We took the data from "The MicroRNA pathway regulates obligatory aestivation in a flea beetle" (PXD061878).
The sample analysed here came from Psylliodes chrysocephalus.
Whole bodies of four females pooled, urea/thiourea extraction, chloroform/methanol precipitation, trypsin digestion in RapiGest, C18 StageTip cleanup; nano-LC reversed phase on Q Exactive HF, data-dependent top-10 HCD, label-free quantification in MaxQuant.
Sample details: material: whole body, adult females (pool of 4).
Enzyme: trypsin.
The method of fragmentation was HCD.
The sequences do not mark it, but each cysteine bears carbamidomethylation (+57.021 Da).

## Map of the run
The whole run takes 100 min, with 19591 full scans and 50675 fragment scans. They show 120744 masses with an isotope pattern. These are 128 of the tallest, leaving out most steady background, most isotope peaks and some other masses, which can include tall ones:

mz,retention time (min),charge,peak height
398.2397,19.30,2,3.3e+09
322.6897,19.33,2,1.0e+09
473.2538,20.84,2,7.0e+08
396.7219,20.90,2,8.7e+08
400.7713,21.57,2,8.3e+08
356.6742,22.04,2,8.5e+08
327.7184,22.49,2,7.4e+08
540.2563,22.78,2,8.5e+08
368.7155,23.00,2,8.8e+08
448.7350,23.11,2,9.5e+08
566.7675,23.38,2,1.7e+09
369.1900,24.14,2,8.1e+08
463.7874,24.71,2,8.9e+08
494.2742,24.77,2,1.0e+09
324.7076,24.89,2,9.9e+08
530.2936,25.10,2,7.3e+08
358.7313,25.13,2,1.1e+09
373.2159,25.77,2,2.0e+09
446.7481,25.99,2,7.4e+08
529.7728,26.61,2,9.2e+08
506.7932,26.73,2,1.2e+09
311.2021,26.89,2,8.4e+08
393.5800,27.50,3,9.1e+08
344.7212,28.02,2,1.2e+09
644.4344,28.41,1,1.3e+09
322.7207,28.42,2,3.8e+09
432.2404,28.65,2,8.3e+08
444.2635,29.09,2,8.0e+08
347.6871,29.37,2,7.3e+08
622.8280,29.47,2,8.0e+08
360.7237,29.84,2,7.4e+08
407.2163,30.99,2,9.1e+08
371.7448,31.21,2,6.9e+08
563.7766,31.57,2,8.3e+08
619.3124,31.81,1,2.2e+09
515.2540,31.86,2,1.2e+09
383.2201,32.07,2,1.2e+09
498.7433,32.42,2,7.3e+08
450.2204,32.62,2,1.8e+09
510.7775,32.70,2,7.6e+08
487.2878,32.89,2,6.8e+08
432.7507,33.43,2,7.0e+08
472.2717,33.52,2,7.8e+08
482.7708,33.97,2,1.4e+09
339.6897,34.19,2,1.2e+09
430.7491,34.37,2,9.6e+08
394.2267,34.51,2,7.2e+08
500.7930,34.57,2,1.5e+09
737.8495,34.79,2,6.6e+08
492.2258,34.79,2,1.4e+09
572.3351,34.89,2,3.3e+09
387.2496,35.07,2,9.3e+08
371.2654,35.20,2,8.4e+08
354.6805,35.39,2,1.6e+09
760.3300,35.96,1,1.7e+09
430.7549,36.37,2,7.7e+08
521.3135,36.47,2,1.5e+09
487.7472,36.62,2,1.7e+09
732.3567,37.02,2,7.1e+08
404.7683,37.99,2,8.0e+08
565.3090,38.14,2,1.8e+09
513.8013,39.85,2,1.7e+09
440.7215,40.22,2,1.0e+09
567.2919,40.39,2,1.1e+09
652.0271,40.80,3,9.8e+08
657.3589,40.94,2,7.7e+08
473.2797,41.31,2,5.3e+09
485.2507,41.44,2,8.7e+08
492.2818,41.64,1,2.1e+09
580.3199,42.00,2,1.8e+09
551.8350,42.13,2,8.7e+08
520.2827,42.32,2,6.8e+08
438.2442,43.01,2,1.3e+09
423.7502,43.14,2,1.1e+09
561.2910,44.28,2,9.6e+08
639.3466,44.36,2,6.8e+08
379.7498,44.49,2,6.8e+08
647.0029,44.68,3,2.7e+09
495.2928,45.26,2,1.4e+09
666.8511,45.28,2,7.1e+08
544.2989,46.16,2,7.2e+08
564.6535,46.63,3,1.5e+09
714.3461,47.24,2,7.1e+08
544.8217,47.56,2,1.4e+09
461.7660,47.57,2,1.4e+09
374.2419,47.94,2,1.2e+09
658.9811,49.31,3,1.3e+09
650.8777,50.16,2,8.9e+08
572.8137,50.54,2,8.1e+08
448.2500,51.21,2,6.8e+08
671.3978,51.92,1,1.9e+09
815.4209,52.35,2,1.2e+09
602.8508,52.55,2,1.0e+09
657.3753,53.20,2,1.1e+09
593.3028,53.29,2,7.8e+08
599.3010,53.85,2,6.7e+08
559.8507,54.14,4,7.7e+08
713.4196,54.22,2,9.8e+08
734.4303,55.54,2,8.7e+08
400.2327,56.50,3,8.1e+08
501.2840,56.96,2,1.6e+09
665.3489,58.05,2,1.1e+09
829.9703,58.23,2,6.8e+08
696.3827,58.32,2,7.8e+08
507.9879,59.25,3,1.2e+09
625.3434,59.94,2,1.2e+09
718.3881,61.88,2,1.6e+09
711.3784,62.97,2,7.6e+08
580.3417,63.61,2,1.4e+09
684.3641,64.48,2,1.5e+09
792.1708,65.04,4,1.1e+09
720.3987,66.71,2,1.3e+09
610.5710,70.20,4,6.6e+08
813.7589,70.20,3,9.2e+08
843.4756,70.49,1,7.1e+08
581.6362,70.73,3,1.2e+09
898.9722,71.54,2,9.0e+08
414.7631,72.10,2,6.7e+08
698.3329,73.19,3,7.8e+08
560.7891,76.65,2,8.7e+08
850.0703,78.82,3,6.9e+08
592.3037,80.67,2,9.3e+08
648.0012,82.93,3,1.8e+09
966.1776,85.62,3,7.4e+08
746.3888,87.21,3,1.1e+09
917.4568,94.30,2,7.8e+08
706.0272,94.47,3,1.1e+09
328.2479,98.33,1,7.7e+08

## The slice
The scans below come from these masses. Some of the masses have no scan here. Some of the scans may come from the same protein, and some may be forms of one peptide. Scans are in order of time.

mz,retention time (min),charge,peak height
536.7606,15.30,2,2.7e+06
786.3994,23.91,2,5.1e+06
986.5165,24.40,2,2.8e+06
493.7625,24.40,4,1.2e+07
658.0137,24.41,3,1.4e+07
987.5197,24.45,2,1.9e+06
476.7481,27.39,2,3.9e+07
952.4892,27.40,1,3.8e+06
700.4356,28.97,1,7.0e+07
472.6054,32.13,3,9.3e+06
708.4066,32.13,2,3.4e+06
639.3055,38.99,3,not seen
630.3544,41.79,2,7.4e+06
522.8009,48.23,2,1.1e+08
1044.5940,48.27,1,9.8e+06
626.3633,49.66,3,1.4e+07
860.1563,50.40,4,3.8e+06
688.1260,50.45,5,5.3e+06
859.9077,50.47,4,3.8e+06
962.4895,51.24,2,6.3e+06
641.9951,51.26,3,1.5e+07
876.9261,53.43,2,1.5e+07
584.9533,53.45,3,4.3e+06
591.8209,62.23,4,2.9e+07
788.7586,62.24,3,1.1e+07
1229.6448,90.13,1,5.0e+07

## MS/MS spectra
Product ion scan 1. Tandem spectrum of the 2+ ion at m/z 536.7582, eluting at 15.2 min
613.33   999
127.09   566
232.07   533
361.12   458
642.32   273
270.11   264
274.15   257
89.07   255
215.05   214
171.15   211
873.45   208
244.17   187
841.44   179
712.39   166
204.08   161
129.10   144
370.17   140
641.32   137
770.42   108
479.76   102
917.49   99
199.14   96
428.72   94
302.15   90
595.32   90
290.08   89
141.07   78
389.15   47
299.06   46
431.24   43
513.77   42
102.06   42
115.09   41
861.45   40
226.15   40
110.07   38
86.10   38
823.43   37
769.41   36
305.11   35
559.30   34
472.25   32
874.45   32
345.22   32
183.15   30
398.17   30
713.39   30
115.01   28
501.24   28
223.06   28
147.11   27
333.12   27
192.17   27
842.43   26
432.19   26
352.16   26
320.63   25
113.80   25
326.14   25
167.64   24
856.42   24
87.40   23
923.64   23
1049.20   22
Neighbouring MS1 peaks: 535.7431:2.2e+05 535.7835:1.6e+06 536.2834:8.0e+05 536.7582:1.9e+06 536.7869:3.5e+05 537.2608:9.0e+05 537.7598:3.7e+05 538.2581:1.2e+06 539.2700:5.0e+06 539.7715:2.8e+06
Putative peptide: ACEVPGNTPK, 99%
Protein: non-specific serine/threonine protein kinase (PSYICH_LOCUS4557, A0A9P0CR31)
Peak assignments:
102.06	imm(E)
129.10	y1-18
147.11	y1
204.08	a2
226.15	y2-18
232.07	b2
244.17	y2
333.12	a3
361.12	b3
370.17	PGNT internal
389.15	CEV internal
501.24	y9(2+)
595.32	y6-18
613.33	y6
712.39	y7
823.43	y8-18
841.44	y8

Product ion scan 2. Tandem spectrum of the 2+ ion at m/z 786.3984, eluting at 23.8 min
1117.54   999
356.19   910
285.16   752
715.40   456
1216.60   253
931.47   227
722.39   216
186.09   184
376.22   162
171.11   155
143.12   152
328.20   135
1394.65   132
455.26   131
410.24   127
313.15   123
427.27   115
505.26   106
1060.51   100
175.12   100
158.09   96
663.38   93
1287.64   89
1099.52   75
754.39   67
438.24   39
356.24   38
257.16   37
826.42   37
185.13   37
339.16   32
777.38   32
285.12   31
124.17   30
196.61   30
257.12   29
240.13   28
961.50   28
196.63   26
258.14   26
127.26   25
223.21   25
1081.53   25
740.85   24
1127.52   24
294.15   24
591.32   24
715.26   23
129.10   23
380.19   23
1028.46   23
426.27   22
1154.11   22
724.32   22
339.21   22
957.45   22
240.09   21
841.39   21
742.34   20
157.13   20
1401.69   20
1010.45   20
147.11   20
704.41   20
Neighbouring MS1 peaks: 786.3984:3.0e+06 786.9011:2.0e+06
Putative peptide: AVNAVGESEPLETQK, 99%
Protein: non-specific serine/threonine protein kinase (PSYICH_LOCUS4557, A0A9P0CR31)
Peak assignments:
129.10	y1-18
143.12	a2
147.11	y1
158.09	NA-28 internal
171.11	b2
186.09	NA internal
257.16	a3
258.14	y2-17
285.16	b3
328.20	a4
339.16	b4-17
356.19	b4
376.22	y3
438.24	b5-17
455.26	b5
505.26	y4
715.40	y6
931.47	y8
1060.51	y9
1099.52	y10-18
1117.54	y10
1216.60	y11
1287.64	y12
1401.69	y13

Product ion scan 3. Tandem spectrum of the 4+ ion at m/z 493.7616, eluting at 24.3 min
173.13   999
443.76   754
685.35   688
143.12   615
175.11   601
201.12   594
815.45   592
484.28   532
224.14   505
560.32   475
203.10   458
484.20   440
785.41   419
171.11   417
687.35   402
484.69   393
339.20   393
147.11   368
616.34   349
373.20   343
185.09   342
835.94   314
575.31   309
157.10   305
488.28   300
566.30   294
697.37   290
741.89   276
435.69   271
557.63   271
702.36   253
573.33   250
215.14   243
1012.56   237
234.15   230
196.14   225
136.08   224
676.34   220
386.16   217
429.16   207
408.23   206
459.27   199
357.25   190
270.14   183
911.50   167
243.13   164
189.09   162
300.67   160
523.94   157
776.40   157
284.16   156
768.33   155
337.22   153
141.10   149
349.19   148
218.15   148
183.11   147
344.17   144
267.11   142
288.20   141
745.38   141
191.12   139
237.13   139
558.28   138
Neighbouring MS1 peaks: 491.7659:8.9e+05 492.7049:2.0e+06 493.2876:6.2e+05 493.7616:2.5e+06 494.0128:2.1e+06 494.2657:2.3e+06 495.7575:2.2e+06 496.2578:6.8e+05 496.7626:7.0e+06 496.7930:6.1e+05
Putative peptide: TTVTSIGYHTTIHTVNAR, 99%
Protein: non-specific serine/threonine protein kinase (PSYICH_LOCUS4557, A0A9P0CR31)
Peak assignments:
136.08	imm(Y)
175.11	a2
185.09	b2-18
203.10	b2
284.16	b3-18
349.19	y6(2+)
459.27	y4
523.94	y14(3+)
557.63	y15(3+)
560.32	y5
566.30	y10-18(2+)
575.31	y10(2+)
676.34	y12-18(2+)
685.35	y12(2+)
697.37	y6
741.89	y13(2+)
776.40	y14-18(2+)
785.41	y14(2+)
835.94	y15(2+)
911.50	y8
1012.56	y9

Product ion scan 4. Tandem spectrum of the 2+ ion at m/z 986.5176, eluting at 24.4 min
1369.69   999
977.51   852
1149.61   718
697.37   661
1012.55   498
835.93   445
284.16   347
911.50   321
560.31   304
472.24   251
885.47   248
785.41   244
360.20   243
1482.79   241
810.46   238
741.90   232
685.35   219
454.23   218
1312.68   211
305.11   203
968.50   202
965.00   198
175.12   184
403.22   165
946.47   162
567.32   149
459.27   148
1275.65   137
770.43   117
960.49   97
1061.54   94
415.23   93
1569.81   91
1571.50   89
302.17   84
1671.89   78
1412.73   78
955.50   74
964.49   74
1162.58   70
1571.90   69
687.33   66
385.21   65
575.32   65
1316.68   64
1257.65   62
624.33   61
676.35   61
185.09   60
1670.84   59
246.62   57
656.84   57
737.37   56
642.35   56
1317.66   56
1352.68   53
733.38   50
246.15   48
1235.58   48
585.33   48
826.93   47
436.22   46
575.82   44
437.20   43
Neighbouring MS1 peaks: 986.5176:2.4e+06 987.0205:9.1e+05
Same neutral mass as scan 3, in a different charge state and at about the same time. The peaks in common include scan 3's y5, y6, y8, y9, y12(2+), y13(2+), y14(2+) and y15(2+).
Putative peptide: TTVTSIGYHTTIHTVNAR, 99%
Protein: non-specific serine/threonine protein kinase (PSYICH_LOCUS4557, A0A9P0CR31)
Peak assignments:
175.12	y1
185.09	b2-18
246.15	y2
284.16	b3-18
302.17	b3
360.20	y3
385.21	b4-18
403.22	b4
459.27	y4
472.24	b5-18
560.31	y5
585.33	b6-18
642.35	b7-18
656.84	y11(2+)
676.35	y12-18(2+)
685.35	y12(2+)
697.37	y6
733.38	y13-17(2+)
741.90	y13(2+)
785.41	y14(2+)
810.46	y7
826.93	y15-18(2+)
835.93	y15(2+)
885.47	y16(2+)
911.50	y8
960.49	b9
977.51	precursor-18(2+)
1012.55	y9
1061.54	b10
1149.61	y10
1162.58	b11
1257.65	b12-18
1275.65	b12
1312.68	y11
1352.68	y12-17
1369.69	y12
1412.73	b13
1482.79	y13
1569.81	y14
1670.84	y15

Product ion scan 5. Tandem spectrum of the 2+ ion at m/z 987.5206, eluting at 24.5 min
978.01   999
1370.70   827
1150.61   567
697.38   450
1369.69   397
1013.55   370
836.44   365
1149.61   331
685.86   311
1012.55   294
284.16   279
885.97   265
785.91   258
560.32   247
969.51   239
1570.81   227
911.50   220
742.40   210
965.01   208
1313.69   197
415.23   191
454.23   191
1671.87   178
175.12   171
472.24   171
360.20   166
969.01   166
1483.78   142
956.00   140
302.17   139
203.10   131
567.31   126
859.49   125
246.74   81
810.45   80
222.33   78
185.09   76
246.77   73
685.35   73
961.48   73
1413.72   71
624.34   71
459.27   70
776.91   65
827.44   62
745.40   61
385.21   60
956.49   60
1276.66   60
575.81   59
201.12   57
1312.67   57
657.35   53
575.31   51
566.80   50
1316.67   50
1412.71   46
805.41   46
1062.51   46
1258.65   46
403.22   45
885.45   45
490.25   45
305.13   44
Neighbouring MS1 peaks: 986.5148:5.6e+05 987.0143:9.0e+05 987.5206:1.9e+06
Putative peptide: TTVTSIGYHTTIHTVNAR selected as M+2, 99%
Protein: non-specific serine/threonine protein kinase (PSYICH_LOCUS4557, A0A9P0CR31)
Peak assignments:
175.12	y1
185.09	b2-18
201.12	TV internal
203.10	b2
284.16	b3-18
302.17	b3
360.20	y3
385.21	b4-18
403.22	b4
459.27	y4
472.24	b5-18
490.25	b5
560.32	y5
566.80	y10-17(2+)
575.31	y10(2+)
575.81	y10(2+) iso1
685.35	y12(2+)
685.86	y12(2+) iso1
697.38	y6
776.91	y14-17(2+)
805.41	b8-18
810.45	y7
911.50	y8
978.01	precursor-17(2+)
1012.55	y9
1013.55	y9 iso1
1149.61	y10
1150.61	y10 iso1
1312.67	y11
1369.69	y12
1412.71	b13
1413.72	b13 iso1

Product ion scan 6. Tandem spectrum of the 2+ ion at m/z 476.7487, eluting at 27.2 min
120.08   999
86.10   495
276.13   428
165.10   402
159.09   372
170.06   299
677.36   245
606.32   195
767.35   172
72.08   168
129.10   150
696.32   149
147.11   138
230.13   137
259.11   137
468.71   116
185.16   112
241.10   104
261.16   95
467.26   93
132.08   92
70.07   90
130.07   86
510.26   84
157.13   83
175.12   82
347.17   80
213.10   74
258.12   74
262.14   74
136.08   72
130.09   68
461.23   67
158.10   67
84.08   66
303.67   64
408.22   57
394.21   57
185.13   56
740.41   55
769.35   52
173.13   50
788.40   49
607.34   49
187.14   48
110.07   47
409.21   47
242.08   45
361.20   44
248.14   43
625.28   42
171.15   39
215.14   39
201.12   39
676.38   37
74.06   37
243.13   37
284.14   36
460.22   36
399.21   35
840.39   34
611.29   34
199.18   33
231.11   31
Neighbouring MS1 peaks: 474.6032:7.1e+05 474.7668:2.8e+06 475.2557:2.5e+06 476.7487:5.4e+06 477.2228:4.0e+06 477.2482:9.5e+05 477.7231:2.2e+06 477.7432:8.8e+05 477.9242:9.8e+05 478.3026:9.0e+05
Putative peptide: FQAPTFNK, 98%
Protein: non-specific serine/threonine protein kinase (PSYICH_LOCUS4557, A0A9P0CR31)
Peak assignments:
70.07	imm(P)
74.06	imm(T)
84.08	imm(K-17)
120.08	imm(F)
129.10	y1-18
130.09	y1-17
147.11	y1
248.14	a2
258.12	b2-18
259.11	b2-17
261.16	y2
276.13	b2
303.67	y5(2+)
347.17	b3
394.21	y7-18(2+)
408.22	y3
460.22	PTFN internal
606.32	y5
677.36	y6
788.40	y7-17
Likely co-fragmented peptide: WAADTFDK [z=2] - y2 262.14, y3 409.21, y5 625.28, y6 696.32, y7 767.35

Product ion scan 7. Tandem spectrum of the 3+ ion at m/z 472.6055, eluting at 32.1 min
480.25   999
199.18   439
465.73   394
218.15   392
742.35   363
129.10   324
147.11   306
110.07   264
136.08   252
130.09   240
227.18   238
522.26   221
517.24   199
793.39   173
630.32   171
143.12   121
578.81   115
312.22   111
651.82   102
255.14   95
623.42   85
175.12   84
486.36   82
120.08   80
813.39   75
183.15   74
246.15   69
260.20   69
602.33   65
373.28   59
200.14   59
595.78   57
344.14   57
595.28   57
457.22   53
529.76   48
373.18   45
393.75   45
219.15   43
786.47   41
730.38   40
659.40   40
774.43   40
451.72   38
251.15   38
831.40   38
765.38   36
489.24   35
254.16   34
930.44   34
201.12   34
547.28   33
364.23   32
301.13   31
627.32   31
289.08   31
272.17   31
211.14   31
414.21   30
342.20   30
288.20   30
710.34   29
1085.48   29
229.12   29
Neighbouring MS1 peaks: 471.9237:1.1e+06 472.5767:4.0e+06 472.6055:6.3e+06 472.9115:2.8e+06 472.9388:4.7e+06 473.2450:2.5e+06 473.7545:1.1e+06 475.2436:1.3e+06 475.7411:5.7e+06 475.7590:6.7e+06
Putative peptide: RTDSGLYHILLK, 99%
Protein: non-specific serine/threonine protein kinase (PSYICH_LOCUS4557, A0A9P0CR31)
Peak assignments:
110.07	imm(H)
129.10	y1-18
130.09	y1-17
136.08	imm(Y)
147.11	y1
260.20	y2
312.22	y5(2+)
364.23	HIL internal
373.18	b3
373.28	y3
393.75	y6(2+)
414.21	LYH internal
465.73	b8(2+)
486.36	y4
489.24	a5
517.24	b5
522.26	b9(2+)
578.81	b10(2+)
602.33	a6
623.42	y5
630.32	b6
793.39	b7
930.44	b8

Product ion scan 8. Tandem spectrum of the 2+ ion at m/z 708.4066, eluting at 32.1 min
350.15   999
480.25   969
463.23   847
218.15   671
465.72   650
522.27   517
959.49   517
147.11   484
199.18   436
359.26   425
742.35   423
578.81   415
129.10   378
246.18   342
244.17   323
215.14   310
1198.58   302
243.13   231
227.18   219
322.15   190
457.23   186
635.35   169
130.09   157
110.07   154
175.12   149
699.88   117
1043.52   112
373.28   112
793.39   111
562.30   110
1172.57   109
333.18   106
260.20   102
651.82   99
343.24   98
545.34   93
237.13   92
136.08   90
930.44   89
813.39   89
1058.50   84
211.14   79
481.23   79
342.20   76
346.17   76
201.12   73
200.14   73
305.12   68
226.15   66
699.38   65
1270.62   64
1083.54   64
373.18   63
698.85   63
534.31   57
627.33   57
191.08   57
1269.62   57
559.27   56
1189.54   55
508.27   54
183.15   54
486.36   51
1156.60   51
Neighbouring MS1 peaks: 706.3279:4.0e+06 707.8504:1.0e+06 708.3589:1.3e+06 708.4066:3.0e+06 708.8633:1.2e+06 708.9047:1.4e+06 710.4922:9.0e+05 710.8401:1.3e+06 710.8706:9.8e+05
Same neutral mass as scan 7, at another charge and at about the same time. The peaks in common include scan 7's b8, b8(2+), b9(2+), b10(2+), y1, y2, y3 and y4.
Putative peptide: RTDSGLYHILLK, 95%
Protein: non-specific serine/threonine protein kinase (PSYICH_LOCUS4557, A0A9P0CR31)
Peak assignments:
110.07	imm(H)
129.10	y1-18
130.09	y1-17
136.08	imm(Y)
147.11	y1
260.20	y2
373.18	b3
373.28	y3
465.72	b8(2+)
486.36	y4
522.27	b9(2+)
578.81	b10(2+)
635.35	b11(2+)
699.88	precursor-17(2+)
793.39	b7
930.44	b8
1043.52	b9
1156.60	b10
Likely co-fragmented peptide: LLDDPRFPEDAK [z=2] - y2 218.15, b2 227.18, y3 333.18, b3 342.20, b4 457.23, y5 559.27, y8 959.49, y10 1189.54, b10 1198.58

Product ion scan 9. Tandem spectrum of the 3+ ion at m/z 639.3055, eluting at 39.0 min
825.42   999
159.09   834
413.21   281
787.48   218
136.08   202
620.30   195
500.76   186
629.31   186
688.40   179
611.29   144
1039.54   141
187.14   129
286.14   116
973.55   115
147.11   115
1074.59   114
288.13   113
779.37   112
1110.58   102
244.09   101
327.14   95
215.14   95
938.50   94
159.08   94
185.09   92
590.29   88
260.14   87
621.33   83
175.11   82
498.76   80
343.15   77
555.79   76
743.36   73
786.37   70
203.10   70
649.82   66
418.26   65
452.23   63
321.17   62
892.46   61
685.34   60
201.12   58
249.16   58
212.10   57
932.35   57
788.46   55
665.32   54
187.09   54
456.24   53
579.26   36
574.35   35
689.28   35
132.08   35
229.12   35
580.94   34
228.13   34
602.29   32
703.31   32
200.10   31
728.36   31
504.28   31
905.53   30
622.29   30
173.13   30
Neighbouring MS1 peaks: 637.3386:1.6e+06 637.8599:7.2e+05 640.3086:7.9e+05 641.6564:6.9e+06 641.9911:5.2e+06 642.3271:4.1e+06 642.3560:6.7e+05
Putative peptide: GTWSDAGMATIPSHDITR, 99%
Protein: non-specific serine/threonine protein kinase (PSYICH_LOCUS4557, A0A9P0CR31)
Peak assignments:
159.08	b2
159.09	imm(W)
185.09	PS internal
187.14	TI-28 internal
201.12	DI-28 internal
215.14	TI internal
229.12	DI internal
244.09	DAG internal
260.14	TW-28 internal
288.13	TW internal
321.17	y5(2+)
327.14	b3-18
413.21	y7(2+)
504.28	y4
555.79	y10(2+)
621.33	y11(2+)
649.82	y12(2+)
685.34	y13(2+)
728.36	y6
786.37	y15(2+)
825.42	y7
938.50	y8
1039.54	y9
1110.58	y10
Likely co-fragmented peptide: TTTWVNGVSALK [z=2] - y1 147.11, b2 203.10, y4 418.26, y6 574.35, y7 688.40, y10 1074.59

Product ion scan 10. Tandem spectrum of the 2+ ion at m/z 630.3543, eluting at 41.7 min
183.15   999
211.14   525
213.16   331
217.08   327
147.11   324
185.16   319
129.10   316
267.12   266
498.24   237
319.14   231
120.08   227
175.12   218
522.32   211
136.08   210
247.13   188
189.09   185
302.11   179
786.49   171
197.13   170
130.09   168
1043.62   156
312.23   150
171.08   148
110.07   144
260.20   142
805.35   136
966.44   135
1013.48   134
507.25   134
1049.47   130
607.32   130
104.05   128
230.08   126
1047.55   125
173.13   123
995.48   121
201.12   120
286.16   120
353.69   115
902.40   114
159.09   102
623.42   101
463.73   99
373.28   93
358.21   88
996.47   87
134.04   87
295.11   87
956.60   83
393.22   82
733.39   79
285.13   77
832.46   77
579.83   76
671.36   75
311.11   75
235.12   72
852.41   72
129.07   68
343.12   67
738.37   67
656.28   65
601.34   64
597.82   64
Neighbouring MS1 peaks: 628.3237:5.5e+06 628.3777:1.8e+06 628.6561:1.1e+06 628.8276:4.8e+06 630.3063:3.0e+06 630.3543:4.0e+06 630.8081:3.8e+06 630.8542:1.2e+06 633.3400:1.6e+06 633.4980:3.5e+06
Against scan 7, this peptide measures about 156.10 Da lighter. Recurring here: scan 7's y1, y2, y3 and y5. Shifted by that mass: scan 7's b3 to 217.08 (b2 here).
Putative peptide: TDSGLYHILLK, 99%
Protein: non-specific serine/threonine protein kinase (PSYICH_LOCUS4557, A0A9P0CR31)
Peak assignments:
110.07	imm(H)
129.10	y1-18
130.09	y1-17
136.08	imm(Y)
147.11	y1
189.09	a2
217.08	b2
260.20	y2
343.12	b4-18
373.28	y3
522.32	y9(2+)
579.83	y10(2+)
623.42	y5
786.49	y6
956.60	y8
1043.62	y9
Likely co-fragmented peptide: MYNNMVDAFR [z=2] - y1 175.12, b2 295.11, y3 393.22, y5 607.32, y7 852.41, y8 966.44

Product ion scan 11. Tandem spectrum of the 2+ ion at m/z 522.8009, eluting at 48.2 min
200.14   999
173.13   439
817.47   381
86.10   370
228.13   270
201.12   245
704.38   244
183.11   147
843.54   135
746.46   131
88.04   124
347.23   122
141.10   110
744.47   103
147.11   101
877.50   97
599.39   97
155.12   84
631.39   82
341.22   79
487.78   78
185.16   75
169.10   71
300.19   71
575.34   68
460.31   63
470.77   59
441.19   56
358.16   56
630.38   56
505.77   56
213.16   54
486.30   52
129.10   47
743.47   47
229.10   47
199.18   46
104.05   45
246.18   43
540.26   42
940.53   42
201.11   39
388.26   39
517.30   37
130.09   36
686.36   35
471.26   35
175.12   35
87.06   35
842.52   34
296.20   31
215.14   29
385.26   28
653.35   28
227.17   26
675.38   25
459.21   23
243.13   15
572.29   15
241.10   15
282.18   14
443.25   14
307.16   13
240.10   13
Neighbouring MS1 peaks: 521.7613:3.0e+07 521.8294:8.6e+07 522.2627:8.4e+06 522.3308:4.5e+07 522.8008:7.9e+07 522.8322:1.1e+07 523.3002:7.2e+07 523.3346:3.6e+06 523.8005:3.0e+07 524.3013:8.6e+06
Putative peptide: NLLEDITVK, 99%
Protein: non-specific serine/threonine protein kinase (PSYICH_LOCUS4557, A0A9P0CR31)
Peak assignments:
86.10	imm(L/I)
87.06	a1
88.04	imm(D)
129.10	y1-18
130.09	y1-17
147.11	y1
173.13	TV-28 internal
183.11	TV-18 internal
199.18	LL-28 internal
200.14	a2
201.12	TV internal
215.14	IT internal
227.17	LL internal
228.13	b2
243.13	LE internal
246.18	y2
341.22	b3
347.23	y3
358.16	LED internal
459.21	EDIT internal
460.31	y4
575.34	y5
704.38	y6
817.47	y7

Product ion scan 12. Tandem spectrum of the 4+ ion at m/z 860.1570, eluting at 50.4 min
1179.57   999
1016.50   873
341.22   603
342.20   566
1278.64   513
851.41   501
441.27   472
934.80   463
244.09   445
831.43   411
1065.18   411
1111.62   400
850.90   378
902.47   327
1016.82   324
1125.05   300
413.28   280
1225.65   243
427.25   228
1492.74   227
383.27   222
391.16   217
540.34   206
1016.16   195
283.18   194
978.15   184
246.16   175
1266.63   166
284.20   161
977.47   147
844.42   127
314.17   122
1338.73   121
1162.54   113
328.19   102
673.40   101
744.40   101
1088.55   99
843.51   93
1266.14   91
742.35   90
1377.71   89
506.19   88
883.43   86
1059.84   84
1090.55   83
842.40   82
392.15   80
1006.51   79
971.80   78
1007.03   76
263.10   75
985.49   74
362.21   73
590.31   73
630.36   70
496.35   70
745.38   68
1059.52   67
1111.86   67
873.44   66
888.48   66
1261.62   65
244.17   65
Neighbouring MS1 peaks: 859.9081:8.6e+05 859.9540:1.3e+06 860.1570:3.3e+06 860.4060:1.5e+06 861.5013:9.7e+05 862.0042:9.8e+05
Putative peptide: NEFDEPSSPGKPAVTDWDKDHVDLEWTPPK selected as M+1, 90%
Protein: non-specific serine/threonine protein kinase (PSYICH_LOCUS4557, A0A9P0CR31)
Peak assignments:
244.09	b2
244.17	y2
283.18	PGK internal
328.19	VDL internal
341.22	y3
391.16	b3
392.15	EFD internal
506.19	b4
844.42	y22(3+)
873.44	y23(3+)
883.43	y14(2+)
934.80	y25(3+)
985.49	y8
1016.16	y27(3+)
1016.50	y27(3+) iso1
1065.18	y28(3+)
1125.05	y19(2+)
1266.14	y22(2+)

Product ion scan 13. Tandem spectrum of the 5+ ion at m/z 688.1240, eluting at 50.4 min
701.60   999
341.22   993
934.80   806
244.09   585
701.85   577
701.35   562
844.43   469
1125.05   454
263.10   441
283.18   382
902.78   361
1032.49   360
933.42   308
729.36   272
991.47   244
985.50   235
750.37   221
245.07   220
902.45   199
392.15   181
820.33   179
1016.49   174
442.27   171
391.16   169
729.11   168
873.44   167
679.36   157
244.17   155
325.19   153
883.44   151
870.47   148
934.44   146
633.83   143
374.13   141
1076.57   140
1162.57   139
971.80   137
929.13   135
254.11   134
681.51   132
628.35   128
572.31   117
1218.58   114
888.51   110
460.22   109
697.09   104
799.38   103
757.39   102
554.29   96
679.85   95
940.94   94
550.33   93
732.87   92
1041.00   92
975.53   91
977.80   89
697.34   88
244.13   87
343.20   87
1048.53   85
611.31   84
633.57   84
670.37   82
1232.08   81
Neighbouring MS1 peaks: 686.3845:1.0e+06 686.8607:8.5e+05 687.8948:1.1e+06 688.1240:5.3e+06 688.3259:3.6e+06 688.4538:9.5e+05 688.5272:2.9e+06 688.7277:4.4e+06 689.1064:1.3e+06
Putative peptide: NEFDEPSSPGKPAVTDWDKDHVDLEWTPPK, 99%
Protein: non-specific serine/threonine protein kinase (PSYICH_LOCUS4557, A0A9P0CR31)
Peak assignments:
244.09	b2
244.13	DK internal
244.17	y2
245.07	DE internal
263.10	FD internal
283.18	PGK internal
341.22	y3
374.13	b3-17
391.16	b3
392.15	EFD internal
442.27	y4
550.33	PGKPAV internal
554.29	PSSPGK internal
611.31	y10(2+)
628.35	y5
732.87	y12(2+)
750.37	y19(3+)
757.39	y6
844.43	y22(3+)
870.47	y7
873.44	y23(3+)
883.44	y14(2+)
902.45	y24(3+)
902.78	y24(3+) iso1
934.80	y25(3+)
940.94	y15(2+)
977.80	y26(3+)
985.50	y8
991.47	y16(2+)
1032.49	y17-17(2+)
1041.00	y17(2+)
1125.05	y19(2+)

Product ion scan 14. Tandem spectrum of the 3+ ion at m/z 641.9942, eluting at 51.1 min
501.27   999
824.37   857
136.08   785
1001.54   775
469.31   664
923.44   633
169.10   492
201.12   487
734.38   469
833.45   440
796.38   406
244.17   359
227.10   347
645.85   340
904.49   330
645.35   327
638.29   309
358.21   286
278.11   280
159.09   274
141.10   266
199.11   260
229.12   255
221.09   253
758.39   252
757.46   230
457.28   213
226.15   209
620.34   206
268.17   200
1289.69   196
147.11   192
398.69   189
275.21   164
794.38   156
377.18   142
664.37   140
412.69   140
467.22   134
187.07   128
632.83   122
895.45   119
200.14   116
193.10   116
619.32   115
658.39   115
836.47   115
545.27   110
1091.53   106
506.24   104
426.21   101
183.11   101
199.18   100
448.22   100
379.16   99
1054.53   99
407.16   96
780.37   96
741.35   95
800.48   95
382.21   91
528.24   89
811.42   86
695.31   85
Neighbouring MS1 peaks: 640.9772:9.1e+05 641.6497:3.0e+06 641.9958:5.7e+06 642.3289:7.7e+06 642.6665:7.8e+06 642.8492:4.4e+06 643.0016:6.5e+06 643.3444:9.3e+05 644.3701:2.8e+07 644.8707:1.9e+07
Putative peptide: DLTHGGGWVPAVNYVNPK, 99%
Protein: non-specific serine/threonine protein kinase (PSYICH_LOCUS4557, A0A9P0CR31)
Peak assignments:
136.08	imm(Y)
141.10	PA-28 internal
147.11	y1
159.09	imm(W)
169.10	PA internal
201.12	a2
226.15	y2-18
229.12	b2
244.17	y2
268.17	VPA internal
358.21	y3
377.18	VNY internal
382.21	PAVN internal
412.69	b8(2+)
457.28	y4
467.22	b4
501.27	y9(2+)
506.24	b5-18
545.27	PAVNY internal
620.34	y5
638.29	b7
734.38	y6
796.38	a8
824.37	b8
833.45	y7
895.45	a9
904.49	y8
923.44	b9
1001.54	y9
1091.53	b11
Likely co-fragmented peptide: YGGEPEPEVQWFLDKK [z=3] - b2 221.09, y2 275.21, b3 278.11, b4 407.16, y6 836.47, y10 1289.69

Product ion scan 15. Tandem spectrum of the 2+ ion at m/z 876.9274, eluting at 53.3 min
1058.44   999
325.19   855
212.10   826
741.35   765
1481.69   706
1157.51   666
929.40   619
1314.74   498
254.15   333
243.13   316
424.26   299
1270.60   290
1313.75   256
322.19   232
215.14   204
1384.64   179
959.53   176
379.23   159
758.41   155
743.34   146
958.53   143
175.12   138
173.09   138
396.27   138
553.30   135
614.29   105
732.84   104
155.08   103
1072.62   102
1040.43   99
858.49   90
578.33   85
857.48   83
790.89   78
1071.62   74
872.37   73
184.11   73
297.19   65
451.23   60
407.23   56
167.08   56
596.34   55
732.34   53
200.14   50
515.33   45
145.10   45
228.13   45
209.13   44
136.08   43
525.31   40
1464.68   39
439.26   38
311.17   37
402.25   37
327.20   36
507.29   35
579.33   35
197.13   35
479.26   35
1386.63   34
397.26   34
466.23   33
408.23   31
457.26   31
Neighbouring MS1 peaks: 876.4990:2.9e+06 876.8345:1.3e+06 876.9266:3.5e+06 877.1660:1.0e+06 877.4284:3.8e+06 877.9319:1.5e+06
Putative peptide: ATVPNLVEGEEYEFR, 99%
Protein: non-specific serine/threonine protein kinase (PSYICH_LOCUS4557, A0A9P0CR31)
Peak assignments:
136.08	imm(Y)
145.10	a2
155.08	b2-18
173.09	b2
175.12	y1
184.11	PN-28 internal
197.13	VP internal
200.14	NL-28 internal
212.10	PN internal
228.13	NL internal
254.15	b3-18
311.17	VPN internal
322.19	y2
325.19	PNL internal
327.20	NLV internal
424.26	VPNL internal
451.23	y3
466.23	b5-17
553.30	PNLVE internal
578.33	b6-18
596.34	b6
614.29	y4
732.34	y12-18(2+)
732.84	y12-17(2+)
741.35	y12(2+)
743.34	y5
790.89	y13(2+)
929.40	y7
1040.43	y8-18
1058.44	y8
1157.51	y9
1270.60	y10
1384.64	y11
1481.69	y12

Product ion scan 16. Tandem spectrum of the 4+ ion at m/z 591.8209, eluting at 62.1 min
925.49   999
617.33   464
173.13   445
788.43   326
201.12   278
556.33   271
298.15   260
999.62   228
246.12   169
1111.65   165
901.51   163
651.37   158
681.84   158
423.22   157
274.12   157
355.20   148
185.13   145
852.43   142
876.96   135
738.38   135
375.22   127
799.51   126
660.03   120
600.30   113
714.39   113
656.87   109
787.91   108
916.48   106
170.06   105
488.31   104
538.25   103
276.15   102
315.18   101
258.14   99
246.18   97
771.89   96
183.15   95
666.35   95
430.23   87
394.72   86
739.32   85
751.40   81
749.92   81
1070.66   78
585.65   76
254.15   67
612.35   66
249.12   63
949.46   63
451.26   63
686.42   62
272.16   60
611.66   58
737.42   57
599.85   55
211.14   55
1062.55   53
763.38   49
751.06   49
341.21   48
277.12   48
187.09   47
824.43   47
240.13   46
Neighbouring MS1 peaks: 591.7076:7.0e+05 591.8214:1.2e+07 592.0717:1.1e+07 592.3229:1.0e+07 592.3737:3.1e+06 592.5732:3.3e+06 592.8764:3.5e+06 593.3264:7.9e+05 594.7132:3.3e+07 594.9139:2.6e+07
Putative peptide: LSWKPPLDDGGSPILHYIVEK, 99%
Protein: non-specific serine/threonine protein kinase (PSYICH_LOCUS4557, A0A9P0CR31)
Peak assignments:
173.13	a2
183.15	PL-28 internal
201.12	b2
211.14	PL internal
246.12	SW-28 internal
258.14	y2-18
274.12	SW internal
276.15	y2
315.18	WK internal
355.20	b6(2+)
375.22	y3
394.72	y6(2+)
423.22	PPLD internal
451.26	y7(2+)
488.31	y4
538.25	PPLDD internal
556.33	y9(2+)
599.85	y10(2+)
612.35	b5
617.33	y17(3+)
651.37	y5
656.87	y12(2+)
660.03	y18(3+)
751.06	y20(3+)
751.40	y20(3+) iso1
763.38	y14-17(2+)
771.89	y14(2+)
788.43	y6
876.96	y16(2+)
901.51	y7
916.48	y17-18(2+)
925.49	y17(2+)
1111.65	y9

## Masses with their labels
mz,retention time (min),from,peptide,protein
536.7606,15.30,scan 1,ACEVPGNTPK,non-specific serine/threonine protein kinase (A0A9P0CR31)
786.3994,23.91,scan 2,AVNAVGESEPLETQK,non-specific serine/threonine protein kinase (A0A9P0CR31)
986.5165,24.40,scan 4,TTVTSIGYHTTIHTVNAR,non-specific serine/threonine protein kinase (A0A9P0CR31)
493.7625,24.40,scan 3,TTVTSIGYHTTIHTVNAR,non-specific serine/threonine protein kinase (A0A9P0CR31)
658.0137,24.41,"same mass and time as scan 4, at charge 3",TTVTSIGYHTTIHTVNAR,non-specific serine/threonine protein kinase (A0A9P0CR31)
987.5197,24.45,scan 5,TTVTSIGYHTTIHTVNAR selected as M+2,non-specific serine/threonine protein kinase (A0A9P0CR31)
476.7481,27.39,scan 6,FQAPTFNK,non-specific serine/threonine protein kinase (A0A9P0CR31)
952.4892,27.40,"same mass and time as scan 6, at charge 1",FQAPTFNK,non-specific serine/threonine protein kinase (A0A9P0CR31)
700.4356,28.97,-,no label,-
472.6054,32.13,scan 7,RTDSGLYHILLK,non-specific serine/threonine protein kinase (A0A9P0CR31)
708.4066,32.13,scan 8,RTDSGLYHILLK,non-specific serine/threonine protein kinase (A0A9P0CR31)
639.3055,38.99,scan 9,GTWSDAGMATIPSHDITR,non-specific serine/threonine protein kinase (A0A9P0CR31)
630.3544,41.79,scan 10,TDSGLYHILLK,non-specific serine/threonine protein kinase (A0A9P0CR31)
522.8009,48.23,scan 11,NLLEDITVK,non-specific serine/threonine protein kinase (A0A9P0CR31)
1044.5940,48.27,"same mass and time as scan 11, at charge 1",NLLEDITVK,non-specific serine/threonine protein kinase (A0A9P0CR31)
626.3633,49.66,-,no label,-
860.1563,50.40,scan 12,NEFDEPSSPGKPAVTDWDKDHVDLEWTPPK selected as M+1,non-specific serine/threonine protein kinase (A0A9P0CR31)
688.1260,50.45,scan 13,NEFDEPSSPGKPAVTDWDKDHVDLEWTPPK,non-specific serine/threonine protein kinase (A0A9P0CR31)
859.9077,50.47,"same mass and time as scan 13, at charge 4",NEFDEPSSPGKPAVTDWDKDHVDLEWTPPK,non-specific serine/threonine protein kinase (A0A9P0CR31)
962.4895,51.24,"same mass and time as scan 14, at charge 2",DLTHGGGWVPAVNYVNPK,non-specific serine/threonine protein kinase (A0A9P0CR31)
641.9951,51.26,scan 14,DLTHGGGWVPAVNYVNPK,non-specific serine/threonine protein kinase (A0A9P0CR31)
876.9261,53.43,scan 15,ATVPNLVEGEEYEFR,non-specific serine/threonine protein kinase (A0A9P0CR31)
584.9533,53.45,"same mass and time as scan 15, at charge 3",ATVPNLVEGEEYEFR,non-specific serine/threonine protein kinase (A0A9P0CR31)
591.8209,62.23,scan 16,LSWKPPLDDGGSPILHYIVEK,non-specific serine/threonine protein kinase (A0A9P0CR31)
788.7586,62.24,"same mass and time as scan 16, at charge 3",LSWKPPLDDGGSPILHYIVEK,non-specific serine/threonine protein kinase (A0A9P0CR31)
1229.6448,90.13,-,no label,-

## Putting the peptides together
- Scans 1, 2, 3, 4, 5, 6, 7, 8, 9, 10, 11, 12, 13, 14, 15 and 16: 12 peptides of non-specific serine/threonine protein kinase (PSYICH_LOCUS4557, A0A9P0CR31). These scans cover residues 5475-5499, 5524-5540, 5640-5660, 5666-5683, 5696-5710, 5716-5745, 5868-5897 and 5956-5973 of its 8904 residues.